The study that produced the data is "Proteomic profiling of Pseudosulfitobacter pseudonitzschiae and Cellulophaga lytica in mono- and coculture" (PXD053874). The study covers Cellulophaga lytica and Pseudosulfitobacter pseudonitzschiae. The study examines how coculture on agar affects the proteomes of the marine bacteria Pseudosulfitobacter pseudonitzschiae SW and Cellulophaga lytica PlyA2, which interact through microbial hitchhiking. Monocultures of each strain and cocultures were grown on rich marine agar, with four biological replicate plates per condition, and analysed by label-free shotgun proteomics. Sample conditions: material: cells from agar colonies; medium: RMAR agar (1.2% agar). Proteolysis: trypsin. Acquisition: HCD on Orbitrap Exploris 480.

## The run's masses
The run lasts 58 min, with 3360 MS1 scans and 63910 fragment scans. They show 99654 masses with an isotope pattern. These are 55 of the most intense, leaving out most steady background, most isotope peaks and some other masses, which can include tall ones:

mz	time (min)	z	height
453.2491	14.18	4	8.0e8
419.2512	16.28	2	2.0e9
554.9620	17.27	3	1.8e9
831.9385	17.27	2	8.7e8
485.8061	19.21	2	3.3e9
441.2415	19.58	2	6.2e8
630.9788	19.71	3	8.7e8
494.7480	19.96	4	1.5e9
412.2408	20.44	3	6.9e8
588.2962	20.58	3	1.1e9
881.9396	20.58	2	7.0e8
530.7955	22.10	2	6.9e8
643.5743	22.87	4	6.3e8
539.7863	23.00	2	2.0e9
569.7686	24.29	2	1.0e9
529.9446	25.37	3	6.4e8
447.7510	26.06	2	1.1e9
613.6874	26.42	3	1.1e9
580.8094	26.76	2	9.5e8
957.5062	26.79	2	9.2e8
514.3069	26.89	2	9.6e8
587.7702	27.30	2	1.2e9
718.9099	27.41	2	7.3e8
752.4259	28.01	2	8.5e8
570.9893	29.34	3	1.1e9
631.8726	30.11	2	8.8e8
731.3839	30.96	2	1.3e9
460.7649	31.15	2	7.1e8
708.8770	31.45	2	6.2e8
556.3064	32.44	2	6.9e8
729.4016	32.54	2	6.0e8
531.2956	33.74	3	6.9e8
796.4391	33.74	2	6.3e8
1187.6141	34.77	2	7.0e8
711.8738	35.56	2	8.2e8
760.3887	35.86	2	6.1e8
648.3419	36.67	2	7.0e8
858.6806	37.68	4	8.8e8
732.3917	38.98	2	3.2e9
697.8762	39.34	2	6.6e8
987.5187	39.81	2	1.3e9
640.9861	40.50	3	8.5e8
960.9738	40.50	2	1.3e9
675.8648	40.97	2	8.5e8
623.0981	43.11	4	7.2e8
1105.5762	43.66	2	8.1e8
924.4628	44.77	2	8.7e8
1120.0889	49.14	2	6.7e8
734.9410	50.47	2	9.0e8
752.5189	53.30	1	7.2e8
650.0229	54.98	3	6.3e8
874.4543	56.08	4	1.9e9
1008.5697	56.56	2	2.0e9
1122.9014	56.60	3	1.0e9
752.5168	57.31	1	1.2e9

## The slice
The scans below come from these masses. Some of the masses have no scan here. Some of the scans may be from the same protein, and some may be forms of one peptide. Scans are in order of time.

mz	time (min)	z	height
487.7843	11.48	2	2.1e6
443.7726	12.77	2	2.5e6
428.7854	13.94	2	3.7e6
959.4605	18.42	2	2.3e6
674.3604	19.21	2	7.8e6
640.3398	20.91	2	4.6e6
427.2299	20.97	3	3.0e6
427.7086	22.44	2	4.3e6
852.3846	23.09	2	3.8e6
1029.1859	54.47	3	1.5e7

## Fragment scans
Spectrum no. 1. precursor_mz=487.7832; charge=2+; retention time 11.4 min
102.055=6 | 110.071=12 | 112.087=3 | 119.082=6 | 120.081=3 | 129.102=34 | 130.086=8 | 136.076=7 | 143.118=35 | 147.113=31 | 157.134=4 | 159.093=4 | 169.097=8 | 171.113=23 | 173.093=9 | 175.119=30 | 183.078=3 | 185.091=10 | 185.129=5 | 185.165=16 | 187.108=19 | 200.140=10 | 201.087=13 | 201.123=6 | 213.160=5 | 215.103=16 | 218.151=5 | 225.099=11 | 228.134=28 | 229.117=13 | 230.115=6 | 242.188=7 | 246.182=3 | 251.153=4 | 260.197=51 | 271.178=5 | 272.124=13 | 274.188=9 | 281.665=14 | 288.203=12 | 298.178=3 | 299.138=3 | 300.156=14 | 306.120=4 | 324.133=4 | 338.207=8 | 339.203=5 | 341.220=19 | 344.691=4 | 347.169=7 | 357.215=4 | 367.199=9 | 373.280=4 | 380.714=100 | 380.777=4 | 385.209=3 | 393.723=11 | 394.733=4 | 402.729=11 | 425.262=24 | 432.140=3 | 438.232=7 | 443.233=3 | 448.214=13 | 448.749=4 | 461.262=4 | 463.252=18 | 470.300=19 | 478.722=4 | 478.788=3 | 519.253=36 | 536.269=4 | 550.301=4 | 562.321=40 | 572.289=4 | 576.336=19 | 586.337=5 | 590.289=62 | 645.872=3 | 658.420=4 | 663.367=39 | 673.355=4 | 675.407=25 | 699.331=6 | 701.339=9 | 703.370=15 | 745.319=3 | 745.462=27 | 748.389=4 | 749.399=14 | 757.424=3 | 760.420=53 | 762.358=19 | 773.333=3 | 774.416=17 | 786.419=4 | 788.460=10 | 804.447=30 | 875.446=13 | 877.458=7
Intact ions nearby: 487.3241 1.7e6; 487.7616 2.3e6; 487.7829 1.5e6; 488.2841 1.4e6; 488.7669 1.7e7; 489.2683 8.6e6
Marked peaks: 175.119 y1; 288.203 y2; 425.262 y3; 562.321 y4; 281.665 y4²⁺; 675.407 y5; 338.207 y5²⁺; 804.447 y6; 402.729 y6²⁺; 171.113 b2; 300.156 b3; 550.301 b5; 271.178 y2-NH3; 393.723 y6-H2O²⁺; 143.118 a2; 102.055 imm(E); 110.071 imm(H); 112.087 imm(R-NH3)
Match: GIEIHHIR
Confidence in the match: almost certain
Another precursor seems to contribute: VDPSLGSTAK (2+, m/z 487.76): 147.113 y1; 215.103 b2; 218.151 y2; 463.252 y5; 576.336 y6; 663.367 y7; 760.420 y8; 875.446 y9

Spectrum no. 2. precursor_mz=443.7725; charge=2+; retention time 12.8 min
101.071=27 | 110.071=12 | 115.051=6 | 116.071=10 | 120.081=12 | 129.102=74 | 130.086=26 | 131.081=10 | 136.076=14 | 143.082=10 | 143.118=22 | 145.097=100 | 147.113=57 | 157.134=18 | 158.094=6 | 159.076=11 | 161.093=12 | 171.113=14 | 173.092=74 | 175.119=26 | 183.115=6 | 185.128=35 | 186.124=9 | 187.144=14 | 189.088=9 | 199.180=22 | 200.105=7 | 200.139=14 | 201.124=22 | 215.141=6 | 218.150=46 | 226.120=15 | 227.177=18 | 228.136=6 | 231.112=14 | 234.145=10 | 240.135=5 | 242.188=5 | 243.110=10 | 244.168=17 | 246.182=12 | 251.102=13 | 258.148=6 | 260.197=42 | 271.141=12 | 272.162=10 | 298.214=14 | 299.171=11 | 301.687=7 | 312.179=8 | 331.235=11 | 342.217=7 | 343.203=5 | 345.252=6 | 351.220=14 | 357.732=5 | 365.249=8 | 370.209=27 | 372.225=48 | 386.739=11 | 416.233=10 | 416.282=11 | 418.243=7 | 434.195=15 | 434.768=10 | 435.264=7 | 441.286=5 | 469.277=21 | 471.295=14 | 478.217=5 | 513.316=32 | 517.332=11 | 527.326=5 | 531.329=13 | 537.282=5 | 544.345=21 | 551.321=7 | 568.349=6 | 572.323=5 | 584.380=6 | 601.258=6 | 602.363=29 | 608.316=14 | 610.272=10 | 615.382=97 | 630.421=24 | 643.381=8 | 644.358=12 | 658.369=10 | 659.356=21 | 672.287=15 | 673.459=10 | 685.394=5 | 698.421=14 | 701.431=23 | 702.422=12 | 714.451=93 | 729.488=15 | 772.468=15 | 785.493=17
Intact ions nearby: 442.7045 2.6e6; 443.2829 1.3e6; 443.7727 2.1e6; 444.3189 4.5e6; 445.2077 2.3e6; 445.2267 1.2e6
Marked peaks: 147.113 y1; 246.182 y2; 345.252 y3; 416.282 y4; 544.345 y5; 615.382 y6; 714.451 y7; 357.732 y7²⁺; 785.493 y8; 173.092 b2; 272.162 b3; 343.203 b4; 129.102 y1-H2O; 130.086 y1-NH3; 527.326 y5-NH3; 145.097 a2; 244.168 a3; 434.768 prec-H2O²⁺; 435.264 prec-NH3²⁺; 271.141 int. AQA; 299.171 int. VAQ; 370.209 int. AVAQ; 101.071 imm(Q)
Match: TAVAQAVVK
Confidence in the match: almost certain

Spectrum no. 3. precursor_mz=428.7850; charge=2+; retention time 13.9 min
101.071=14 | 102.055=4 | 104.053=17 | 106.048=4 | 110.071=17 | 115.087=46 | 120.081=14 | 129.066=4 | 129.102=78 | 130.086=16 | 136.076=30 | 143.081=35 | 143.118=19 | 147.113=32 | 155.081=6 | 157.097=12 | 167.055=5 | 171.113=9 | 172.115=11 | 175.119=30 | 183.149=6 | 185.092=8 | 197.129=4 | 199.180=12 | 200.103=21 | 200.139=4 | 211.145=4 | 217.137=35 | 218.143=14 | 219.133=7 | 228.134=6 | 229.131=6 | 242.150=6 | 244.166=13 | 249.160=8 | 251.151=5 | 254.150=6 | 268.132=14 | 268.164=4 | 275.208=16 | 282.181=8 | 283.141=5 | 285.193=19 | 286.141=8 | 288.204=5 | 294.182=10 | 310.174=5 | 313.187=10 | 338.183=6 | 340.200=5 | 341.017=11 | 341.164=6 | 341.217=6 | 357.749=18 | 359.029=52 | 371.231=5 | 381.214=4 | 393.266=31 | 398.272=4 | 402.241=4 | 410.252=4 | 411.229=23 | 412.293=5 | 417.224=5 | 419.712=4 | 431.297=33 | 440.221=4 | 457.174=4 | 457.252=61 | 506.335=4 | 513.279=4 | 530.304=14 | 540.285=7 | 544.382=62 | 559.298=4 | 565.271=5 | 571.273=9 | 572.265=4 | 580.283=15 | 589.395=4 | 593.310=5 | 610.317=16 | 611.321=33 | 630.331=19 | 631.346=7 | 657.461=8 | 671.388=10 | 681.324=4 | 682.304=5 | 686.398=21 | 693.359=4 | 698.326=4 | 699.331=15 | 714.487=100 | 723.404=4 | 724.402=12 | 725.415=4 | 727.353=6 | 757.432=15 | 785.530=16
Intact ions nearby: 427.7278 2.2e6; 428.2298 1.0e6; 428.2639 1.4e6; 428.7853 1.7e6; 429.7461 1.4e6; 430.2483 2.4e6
Marked peaks: 147.113 y1; 275.208 y2; 431.297 y4; 544.382 y5; 657.461 y6; 714.487 y7; 357.749 y7²⁺; 785.530 y8; 393.266 y8²⁺; 143.081 b2; 200.103 b3; 313.187 b4; 129.102 y1-H2O; 130.086 y1-NH3; 115.087 a2; 285.193 a4; 242.150 int. AGL; 341.217 int. GLLG
Match: AAGLLGVKK
Confidence in the match: almost certain

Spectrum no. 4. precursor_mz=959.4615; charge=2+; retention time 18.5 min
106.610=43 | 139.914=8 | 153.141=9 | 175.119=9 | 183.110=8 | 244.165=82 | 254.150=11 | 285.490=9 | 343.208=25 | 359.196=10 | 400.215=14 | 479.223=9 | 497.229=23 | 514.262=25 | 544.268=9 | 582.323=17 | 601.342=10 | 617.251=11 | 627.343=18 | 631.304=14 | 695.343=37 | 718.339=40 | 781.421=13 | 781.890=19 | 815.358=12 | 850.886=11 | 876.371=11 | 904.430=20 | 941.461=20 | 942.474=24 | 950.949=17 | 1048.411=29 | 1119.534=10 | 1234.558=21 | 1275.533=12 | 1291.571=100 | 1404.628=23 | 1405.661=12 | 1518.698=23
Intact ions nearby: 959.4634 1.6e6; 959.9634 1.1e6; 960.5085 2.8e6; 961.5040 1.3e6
Marked peaks: 244.165 y2; 359.196 y3; 544.268 y5; 631.304 y6; 718.339 y7; 904.430 y9; 1119.534 y11; 1234.558 y12; 1291.571 y13; 1518.698 y15; 400.215 b4; 514.262 b5; 627.343 b6; 815.358 y16-NH3²⁺; 850.886 y17-NH3²⁺; 183.110 b2-H2O; 254.150 b3-H2O; 497.229 b5-NH3; 950.949 prec-NH3²⁺
Match: LSAQNLGDNTSVSSNADPK
Confidence in the match: almost certain

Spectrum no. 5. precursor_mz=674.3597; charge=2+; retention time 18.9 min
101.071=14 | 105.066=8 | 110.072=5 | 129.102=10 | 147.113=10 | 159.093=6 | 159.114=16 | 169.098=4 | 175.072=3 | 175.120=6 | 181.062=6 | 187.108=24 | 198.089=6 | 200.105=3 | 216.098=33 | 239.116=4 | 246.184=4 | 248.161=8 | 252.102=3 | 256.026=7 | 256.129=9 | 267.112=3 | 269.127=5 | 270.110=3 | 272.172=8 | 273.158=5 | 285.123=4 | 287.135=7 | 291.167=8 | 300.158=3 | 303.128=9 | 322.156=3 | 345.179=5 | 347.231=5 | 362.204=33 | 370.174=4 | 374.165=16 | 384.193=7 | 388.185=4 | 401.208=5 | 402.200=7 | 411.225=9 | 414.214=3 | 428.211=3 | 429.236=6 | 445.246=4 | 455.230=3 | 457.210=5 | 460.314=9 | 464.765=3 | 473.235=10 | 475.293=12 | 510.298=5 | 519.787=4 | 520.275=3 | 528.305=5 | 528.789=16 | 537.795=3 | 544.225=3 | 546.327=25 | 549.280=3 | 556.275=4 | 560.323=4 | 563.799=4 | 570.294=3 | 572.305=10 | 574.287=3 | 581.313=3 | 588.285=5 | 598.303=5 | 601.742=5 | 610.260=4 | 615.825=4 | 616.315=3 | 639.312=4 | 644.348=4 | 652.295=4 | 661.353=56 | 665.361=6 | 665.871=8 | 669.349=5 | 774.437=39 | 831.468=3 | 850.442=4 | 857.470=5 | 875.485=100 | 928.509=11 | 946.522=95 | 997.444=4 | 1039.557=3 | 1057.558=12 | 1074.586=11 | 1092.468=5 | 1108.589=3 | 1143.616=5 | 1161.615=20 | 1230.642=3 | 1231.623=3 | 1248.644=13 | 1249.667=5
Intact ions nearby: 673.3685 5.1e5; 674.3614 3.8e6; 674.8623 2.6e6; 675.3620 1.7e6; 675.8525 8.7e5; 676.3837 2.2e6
Marked peaks: 147.113 y1; 248.161 y2; 362.204 y3; 475.293 y4; 546.327 y5; 661.353 y6; 774.437 y7; 875.485 y8; 946.522 y9; 1074.586 y10; 537.795 y10²⁺; 1161.615 y11; 581.313 y11²⁺; 1248.644 y12; 187.108 b2; 402.200 b4; 473.235 b5; 574.287 b6; 129.102 y1-H2O; 345.179 y3-NH3; 857.470 y8-H2O; 429.236 y8-H2O²⁺; 928.509 y9-H2O; 464.765 y9-H2O²⁺; 1057.558 y10-NH3; 528.789 y10-H2O²⁺; 572.305 y11-H2O²⁺; 1230.642 y12-H2O; 1231.623 y12-NH3; 615.825 y12-H2O²⁺; 616.315 y12-NH3²⁺; 169.098 b2-H2O; 256.129 b3-H2O; 384.193 b4-H2O; 455.230 b5-H2O; 556.275 b6-H2O; 159.114 a2; 665.361 prec-H2O²⁺; 175.072 int. SS; 198.089 int. SQ-H2O; 200.105 int. QA; 216.098 int. SQ; 269.127 int. SQA-H2O; 287.135 int. SQA; 300.158 int. IDA; 303.128 int. SSQ; 374.165 int. SSQA; 388.185 int. SQAT; 101.071 imm(Q)
Match: VSSQATIDAINTK
Confidence in the match: almost certain

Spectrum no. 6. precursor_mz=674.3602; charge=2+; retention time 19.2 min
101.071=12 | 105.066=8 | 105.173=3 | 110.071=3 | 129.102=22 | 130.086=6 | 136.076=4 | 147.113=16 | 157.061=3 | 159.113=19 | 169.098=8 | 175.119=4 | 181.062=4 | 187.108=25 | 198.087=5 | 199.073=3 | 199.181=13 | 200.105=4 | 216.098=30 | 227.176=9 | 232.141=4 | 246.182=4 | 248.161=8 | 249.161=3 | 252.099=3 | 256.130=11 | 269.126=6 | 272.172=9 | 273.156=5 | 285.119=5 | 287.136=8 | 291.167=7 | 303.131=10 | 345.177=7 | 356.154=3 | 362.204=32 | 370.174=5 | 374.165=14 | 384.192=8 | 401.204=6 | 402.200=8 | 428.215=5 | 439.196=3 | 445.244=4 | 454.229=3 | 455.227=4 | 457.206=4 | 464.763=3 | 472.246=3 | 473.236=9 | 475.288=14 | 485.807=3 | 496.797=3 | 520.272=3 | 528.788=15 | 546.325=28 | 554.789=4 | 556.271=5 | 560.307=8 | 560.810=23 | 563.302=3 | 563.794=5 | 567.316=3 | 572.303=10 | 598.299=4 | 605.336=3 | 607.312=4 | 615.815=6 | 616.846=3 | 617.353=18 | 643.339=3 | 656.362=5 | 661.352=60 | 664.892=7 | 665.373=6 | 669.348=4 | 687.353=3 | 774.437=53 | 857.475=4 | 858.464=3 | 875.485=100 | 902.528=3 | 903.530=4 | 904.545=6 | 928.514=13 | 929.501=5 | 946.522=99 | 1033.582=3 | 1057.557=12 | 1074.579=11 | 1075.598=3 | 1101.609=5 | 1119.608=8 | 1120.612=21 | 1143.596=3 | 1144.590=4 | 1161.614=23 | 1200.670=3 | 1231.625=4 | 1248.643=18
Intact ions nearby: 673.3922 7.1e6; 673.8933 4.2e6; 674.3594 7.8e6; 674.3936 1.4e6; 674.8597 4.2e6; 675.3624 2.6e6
The same precursor as scan 5 and at about the same time. Recurring here: scan 5's y5, y6, y7, y8, y9, y10, y11 and y12.
Marked peaks: 147.113 y1; 248.161 y2; 362.204 y3; 475.288 y4; 546.325 y5; 661.352 y6; 774.437 y7; 875.485 y8; 946.522 y9; 1074.579 y10; 1161.614 y11; 1248.643 y12; 187.108 b2; 402.200 b4; 473.236 b5; 129.102 y1-H2O; 130.086 y1-NH3; 345.177 y3-NH3; 643.339 y6-H2O; 857.475 y8-H2O; 858.464 y8-NH3; 928.514 y9-H2O; 929.501 y9-NH3; 464.763 y9-H2O²⁺; 1057.557 y10-NH3; 528.788 y10-H2O²⁺; 1143.596 y11-H2O; 1144.590 y11-NH3; 572.303 y11-H2O²⁺; 1231.625 y12-NH3; 615.815 y12-H2O²⁺; 169.098 b2-H2O; 256.130 b3-H2O; 384.192 b4-H2O; 455.227 b5-H2O; 556.271 b6-H2O; 159.113 a2; 445.244 a5; 198.087 int. SQ-H2O; 200.105 int. QA; 216.098 int. SQ; 269.126 int. SQA-H2O; 285.119 int. SSQ-H2O; 287.136 int. SQA; 303.131 int. SSQ; 374.165 int. SSQA; 401.204 int. ATID; 101.071 imm(Q)
Match: VSSQATIDAINTK
Confidence in the match: almost certain

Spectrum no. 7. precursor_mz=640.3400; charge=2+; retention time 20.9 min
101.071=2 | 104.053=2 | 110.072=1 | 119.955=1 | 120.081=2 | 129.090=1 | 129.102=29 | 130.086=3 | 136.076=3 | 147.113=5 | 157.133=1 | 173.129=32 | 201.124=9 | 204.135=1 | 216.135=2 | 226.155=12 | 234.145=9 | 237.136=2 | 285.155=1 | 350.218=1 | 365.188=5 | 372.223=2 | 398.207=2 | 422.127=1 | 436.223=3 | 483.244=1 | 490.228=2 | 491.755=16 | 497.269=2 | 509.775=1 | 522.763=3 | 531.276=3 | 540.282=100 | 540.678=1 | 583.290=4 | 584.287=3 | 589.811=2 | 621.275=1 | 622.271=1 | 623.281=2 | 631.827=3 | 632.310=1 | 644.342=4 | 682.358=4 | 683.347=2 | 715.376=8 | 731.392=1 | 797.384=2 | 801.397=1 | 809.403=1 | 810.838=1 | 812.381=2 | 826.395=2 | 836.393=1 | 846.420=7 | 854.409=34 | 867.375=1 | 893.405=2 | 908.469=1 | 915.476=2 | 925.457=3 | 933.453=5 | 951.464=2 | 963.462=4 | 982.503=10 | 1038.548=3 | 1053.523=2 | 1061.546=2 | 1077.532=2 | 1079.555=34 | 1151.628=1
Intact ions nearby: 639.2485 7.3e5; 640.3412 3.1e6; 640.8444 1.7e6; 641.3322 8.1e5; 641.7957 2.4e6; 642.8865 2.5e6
Marked peaks: 147.113 y1; 234.145 y2; 365.188 y3; 436.223 y4; 583.290 y5; 682.358 y6; 797.384 y7; 854.409 y8; 982.503 y9; 491.755 y9²⁺; 1079.555 y10; 540.282 y10²⁺; 589.811 y11²⁺; 201.124 b2; 129.102 y1-H2O; 130.086 y1-NH3; 216.135 y2-H2O; 836.393 y8-H2O; 483.244 y9-NH3²⁺; 1061.546 y10-H2O; 531.276 y10-H2O²⁺; 173.129 a2; 631.827 prec-NH3²⁺; 226.155 int. PK; 497.269 int. PKGDV; 644.342 int. PKGDVF; 104.053 imm(M); 120.081 imm(F)
Match: TVPKGDVFAMSK
Confidence in the match: almost certain

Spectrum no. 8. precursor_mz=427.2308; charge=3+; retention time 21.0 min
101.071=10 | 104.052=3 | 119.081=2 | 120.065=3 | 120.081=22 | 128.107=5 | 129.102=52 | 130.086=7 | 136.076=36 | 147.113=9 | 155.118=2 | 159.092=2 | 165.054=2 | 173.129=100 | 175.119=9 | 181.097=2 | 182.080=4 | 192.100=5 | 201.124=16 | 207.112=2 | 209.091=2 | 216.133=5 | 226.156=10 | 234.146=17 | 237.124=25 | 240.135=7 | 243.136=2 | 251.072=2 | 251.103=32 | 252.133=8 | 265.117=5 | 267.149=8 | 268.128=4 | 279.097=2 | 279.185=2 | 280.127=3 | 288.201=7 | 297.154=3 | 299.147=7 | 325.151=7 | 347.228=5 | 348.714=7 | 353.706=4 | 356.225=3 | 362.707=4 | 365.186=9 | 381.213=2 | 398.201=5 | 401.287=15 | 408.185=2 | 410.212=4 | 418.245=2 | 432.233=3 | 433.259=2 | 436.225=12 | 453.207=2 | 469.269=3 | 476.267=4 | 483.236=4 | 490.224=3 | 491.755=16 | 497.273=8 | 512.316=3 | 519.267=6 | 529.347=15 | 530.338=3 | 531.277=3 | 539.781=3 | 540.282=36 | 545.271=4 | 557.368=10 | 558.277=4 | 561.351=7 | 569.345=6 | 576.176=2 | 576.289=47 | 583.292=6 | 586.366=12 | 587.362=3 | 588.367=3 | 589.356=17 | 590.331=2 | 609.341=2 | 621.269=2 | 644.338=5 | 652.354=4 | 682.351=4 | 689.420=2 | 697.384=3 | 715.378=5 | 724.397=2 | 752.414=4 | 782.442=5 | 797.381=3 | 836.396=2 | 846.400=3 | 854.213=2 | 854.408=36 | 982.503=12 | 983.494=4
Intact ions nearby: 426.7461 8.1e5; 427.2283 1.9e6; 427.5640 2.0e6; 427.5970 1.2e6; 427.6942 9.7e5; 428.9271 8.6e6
Same neutral mass as scan 7, at another charge and at about the same time. Shared peaks include that scan's y3, y4, y5, y7, y8, y9, y9²⁺ and y10²⁺.
Marked peaks: 147.113 y1; 234.146 y2; 365.186 y3; 436.225 y4; 583.292 y5; 797.381 y7; 854.408 y8; 982.503 y9; 491.755 y9²⁺; 540.282 y10²⁺; 201.124 b2; 697.384 b7; 129.102 y1-H2O; 130.086 y1-NH3; 216.133 y2-H2O; 836.396 y8-H2O; 531.277 y10-H2O²⁺; 558.277 b11-H2O²⁺; 173.129 a2; 398.201 int. PKGD; 497.273 int. PKGDV; 644.338 int. PKGDVF; 104.052 imm(M); 120.081 imm(F)
Match: TVPKGDVFAMSK
Confidence in the match: almost certain

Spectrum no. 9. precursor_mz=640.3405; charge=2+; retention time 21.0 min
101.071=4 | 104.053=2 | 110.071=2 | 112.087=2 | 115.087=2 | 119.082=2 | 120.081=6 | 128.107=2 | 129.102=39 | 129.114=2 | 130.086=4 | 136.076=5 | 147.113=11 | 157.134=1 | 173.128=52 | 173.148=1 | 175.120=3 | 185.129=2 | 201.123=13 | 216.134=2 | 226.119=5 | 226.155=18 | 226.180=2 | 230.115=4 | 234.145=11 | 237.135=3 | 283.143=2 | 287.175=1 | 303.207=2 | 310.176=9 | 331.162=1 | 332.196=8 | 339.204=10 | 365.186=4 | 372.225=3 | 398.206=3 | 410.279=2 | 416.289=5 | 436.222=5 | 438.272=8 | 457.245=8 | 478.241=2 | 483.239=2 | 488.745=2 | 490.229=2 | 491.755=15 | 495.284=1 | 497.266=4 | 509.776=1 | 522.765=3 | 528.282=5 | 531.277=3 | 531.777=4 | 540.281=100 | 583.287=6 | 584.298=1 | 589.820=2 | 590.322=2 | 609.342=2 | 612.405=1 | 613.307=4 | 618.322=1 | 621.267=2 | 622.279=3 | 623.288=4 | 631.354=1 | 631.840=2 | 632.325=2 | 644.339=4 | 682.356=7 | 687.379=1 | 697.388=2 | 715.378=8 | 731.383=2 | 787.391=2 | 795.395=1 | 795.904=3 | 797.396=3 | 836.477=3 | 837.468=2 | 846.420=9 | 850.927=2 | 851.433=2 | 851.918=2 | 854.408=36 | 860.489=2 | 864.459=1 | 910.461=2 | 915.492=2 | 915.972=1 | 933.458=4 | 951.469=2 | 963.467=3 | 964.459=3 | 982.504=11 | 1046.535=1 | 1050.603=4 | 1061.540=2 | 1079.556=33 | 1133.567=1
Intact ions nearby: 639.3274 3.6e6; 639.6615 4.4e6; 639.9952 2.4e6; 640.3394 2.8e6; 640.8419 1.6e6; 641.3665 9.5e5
Same precursor as scan 7 and at about the same time. The peaks in common include that scan's y5, y6, y8, y9, y9²⁺, y10, y10²⁺ and y11²⁺.
Marked peaks: 147.113 y1; 234.145 y2; 365.186 y3; 436.222 y4; 583.287 y5; 682.356 y6; 854.408 y8; 982.504 y9; 491.755 y9²⁺; 1079.556 y10; 540.281 y10²⁺; 589.820 y11²⁺; 201.123 b2; 697.388 b7; 915.492 b9; 1046.535 b10; 1133.567 b11; 129.102 y1-H2O; 130.086 y1-NH3; 216.134 y2-H2O; 483.239 y9-NH3²⁺; 1061.540 y10-H2O; 531.277 y10-H2O²⁺; 173.128 a2; 226.155 int. PK; 398.206 int. PKGD; 644.339 int. PKGDVF; 104.053 imm(M); 120.081 imm(F); 531.777 y10-H2O²⁺ isotope; 590.322 y11²⁺ isotope
Match: TVPKGDVFAMSK
Confidence in the match: almost certain

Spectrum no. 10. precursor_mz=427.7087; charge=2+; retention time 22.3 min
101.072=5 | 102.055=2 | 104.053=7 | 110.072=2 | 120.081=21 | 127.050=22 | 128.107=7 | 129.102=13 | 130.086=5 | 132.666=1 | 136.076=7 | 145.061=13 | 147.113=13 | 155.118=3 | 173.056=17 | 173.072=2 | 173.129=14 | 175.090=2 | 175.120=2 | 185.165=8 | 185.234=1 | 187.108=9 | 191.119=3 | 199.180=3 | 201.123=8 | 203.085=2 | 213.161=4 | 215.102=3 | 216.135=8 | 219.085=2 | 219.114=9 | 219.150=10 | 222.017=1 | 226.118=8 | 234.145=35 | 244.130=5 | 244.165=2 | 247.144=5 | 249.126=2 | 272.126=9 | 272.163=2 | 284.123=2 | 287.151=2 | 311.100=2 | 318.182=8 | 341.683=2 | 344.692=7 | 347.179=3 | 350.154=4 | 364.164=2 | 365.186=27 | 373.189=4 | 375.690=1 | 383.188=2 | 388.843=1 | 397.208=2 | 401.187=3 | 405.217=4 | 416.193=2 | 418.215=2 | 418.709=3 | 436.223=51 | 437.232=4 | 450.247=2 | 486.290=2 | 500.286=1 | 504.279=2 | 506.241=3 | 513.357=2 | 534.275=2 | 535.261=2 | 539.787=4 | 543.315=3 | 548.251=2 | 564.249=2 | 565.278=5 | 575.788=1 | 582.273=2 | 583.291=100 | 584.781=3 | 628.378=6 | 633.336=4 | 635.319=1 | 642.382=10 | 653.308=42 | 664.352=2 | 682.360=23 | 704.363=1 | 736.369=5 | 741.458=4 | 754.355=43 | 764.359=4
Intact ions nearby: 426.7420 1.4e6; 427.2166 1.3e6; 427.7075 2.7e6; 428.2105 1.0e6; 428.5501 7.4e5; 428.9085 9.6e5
Compared with scan 7, the neutral mass is about 425.26 Da lighter. Recurring here: scan 7's y1, y2, y3, y4, y5 and y6.
Marked peaks: 147.113 y1; 234.145 y2; 365.186 y3; 436.223 y4; 583.291 y5; 682.360 y6; 341.683 y6²⁺; 173.056 b2; 272.126 b3; 129.102 y1-H2O; 130.086 y1-NH3; 216.135 y2-H2O; 347.179 y3-H2O; 418.215 y4-H2O; 565.278 y5-H2O; 664.352 y6-H2O; 401.187 b4-H2O; 145.061 a2; 244.130 a3; 175.090 int. AM-CO; 187.108 int. DV-CO; 191.119 int. FA-CO; 203.085 int. AM; 215.102 int. DV; 219.114 int. FA; 219.150 int. VF-CO; 247.144 int. VF; 318.182 int. VFA; 350.154 int. FAM; 104.053 imm(M); 120.081 imm(F)
Match: GDVFAMSK
Confidence in the match: almost certain

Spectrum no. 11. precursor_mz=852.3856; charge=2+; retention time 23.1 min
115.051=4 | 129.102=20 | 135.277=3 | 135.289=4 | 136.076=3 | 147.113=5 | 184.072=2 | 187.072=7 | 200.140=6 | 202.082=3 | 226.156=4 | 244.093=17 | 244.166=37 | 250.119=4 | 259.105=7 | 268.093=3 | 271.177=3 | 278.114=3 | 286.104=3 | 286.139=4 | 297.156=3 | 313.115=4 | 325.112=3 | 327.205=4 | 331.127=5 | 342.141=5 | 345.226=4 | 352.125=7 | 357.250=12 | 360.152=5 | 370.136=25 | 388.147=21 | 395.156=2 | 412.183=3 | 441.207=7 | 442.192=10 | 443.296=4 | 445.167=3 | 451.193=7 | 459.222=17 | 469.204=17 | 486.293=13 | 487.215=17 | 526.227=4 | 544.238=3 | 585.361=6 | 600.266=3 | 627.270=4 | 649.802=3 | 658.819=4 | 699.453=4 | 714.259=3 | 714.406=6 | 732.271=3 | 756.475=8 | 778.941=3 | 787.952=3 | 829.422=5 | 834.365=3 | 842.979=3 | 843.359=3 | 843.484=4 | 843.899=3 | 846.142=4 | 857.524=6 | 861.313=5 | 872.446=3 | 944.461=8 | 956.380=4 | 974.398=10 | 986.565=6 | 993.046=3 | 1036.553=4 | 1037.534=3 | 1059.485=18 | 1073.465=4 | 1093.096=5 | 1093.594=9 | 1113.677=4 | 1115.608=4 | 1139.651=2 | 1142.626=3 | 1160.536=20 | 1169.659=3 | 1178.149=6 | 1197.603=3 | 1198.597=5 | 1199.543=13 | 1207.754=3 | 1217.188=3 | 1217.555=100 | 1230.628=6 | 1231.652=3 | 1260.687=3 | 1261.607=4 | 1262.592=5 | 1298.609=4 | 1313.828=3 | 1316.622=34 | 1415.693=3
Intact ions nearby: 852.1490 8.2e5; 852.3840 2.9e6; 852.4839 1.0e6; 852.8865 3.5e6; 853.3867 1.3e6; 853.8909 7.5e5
Marked peaks: 147.113 y1; 244.166 y2; 357.250 y3; 486.293 y4; 585.361 y5; 714.406 y6; 829.422 y7; 944.461 y8; 1059.485 y9; 1160.536 y10; 1217.555 y11; 1316.622 y12; 658.819 y12²⁺; 202.082 b3; 259.105 b4; 388.147 b5; 487.215 b6; 544.238 b7; 129.102 y1-H2O; 226.156 y2-H2O; 1199.543 y11-H2O; 1298.609 y12-H2O; 649.802 y12-H2O²⁺; 184.072 b3-H2O; 370.136 b5-H2O; 469.204 b6-H2O; 526.227 b7-H2O; 627.270 b8-H2O; 360.152 a5; 459.222 a6; 115.051 int. GG; 187.072 int. GE; 244.093 int. GGE; 286.139 int. GEV; 331.127 int. SGGE
Match: GSGGEVGTDDDEVELPK
Confidence in the match: almost certain

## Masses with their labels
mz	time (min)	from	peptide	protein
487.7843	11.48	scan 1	GIEIHHIR	Molybdenum cofactor biosynthesis protein C (F0R9R8)
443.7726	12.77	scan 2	TAVAQAVVK	Molybdenum cofactor biosynthesis protein C (F0R9R8)
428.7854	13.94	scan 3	AAGLLGVKK	Molybdenum cofactor biosynthesis protein C (F0R9R8)
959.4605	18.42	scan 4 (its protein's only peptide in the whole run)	LSAQNLGDNTSVSSNADPK	Lipoprotein (F0REX5) (rests on one peptide)
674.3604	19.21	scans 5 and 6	VSSQATIDAINTK	Molybdenum cofactor biosynthesis protein C (F0R9R8)
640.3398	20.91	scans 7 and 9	TVPKGDVFAMSK	Molybdenum cofactor biosynthesis protein C (F0R9R8)
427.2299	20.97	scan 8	TVPKGDVFAMSK	Molybdenum cofactor biosynthesis protein C (F0R9R8)
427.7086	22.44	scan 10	GDVFAMSK	Molybdenum cofactor biosynthesis protein C (F0R9R8)
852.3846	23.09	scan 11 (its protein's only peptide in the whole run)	GSGGEVGTDDDEVELPK	Uncharacterized protein (F0R9Y2) (rests on one peptide)
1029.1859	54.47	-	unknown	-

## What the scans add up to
- Scans 1, 2, 3, 5, 6, 7, 8, 9 and 10: 6 peptides of Molybdenum cofactor biosynthesis protein C (Celly_1576, F0R9R8). These scans cover residues 13-55 and 121-128 of its 142 residues.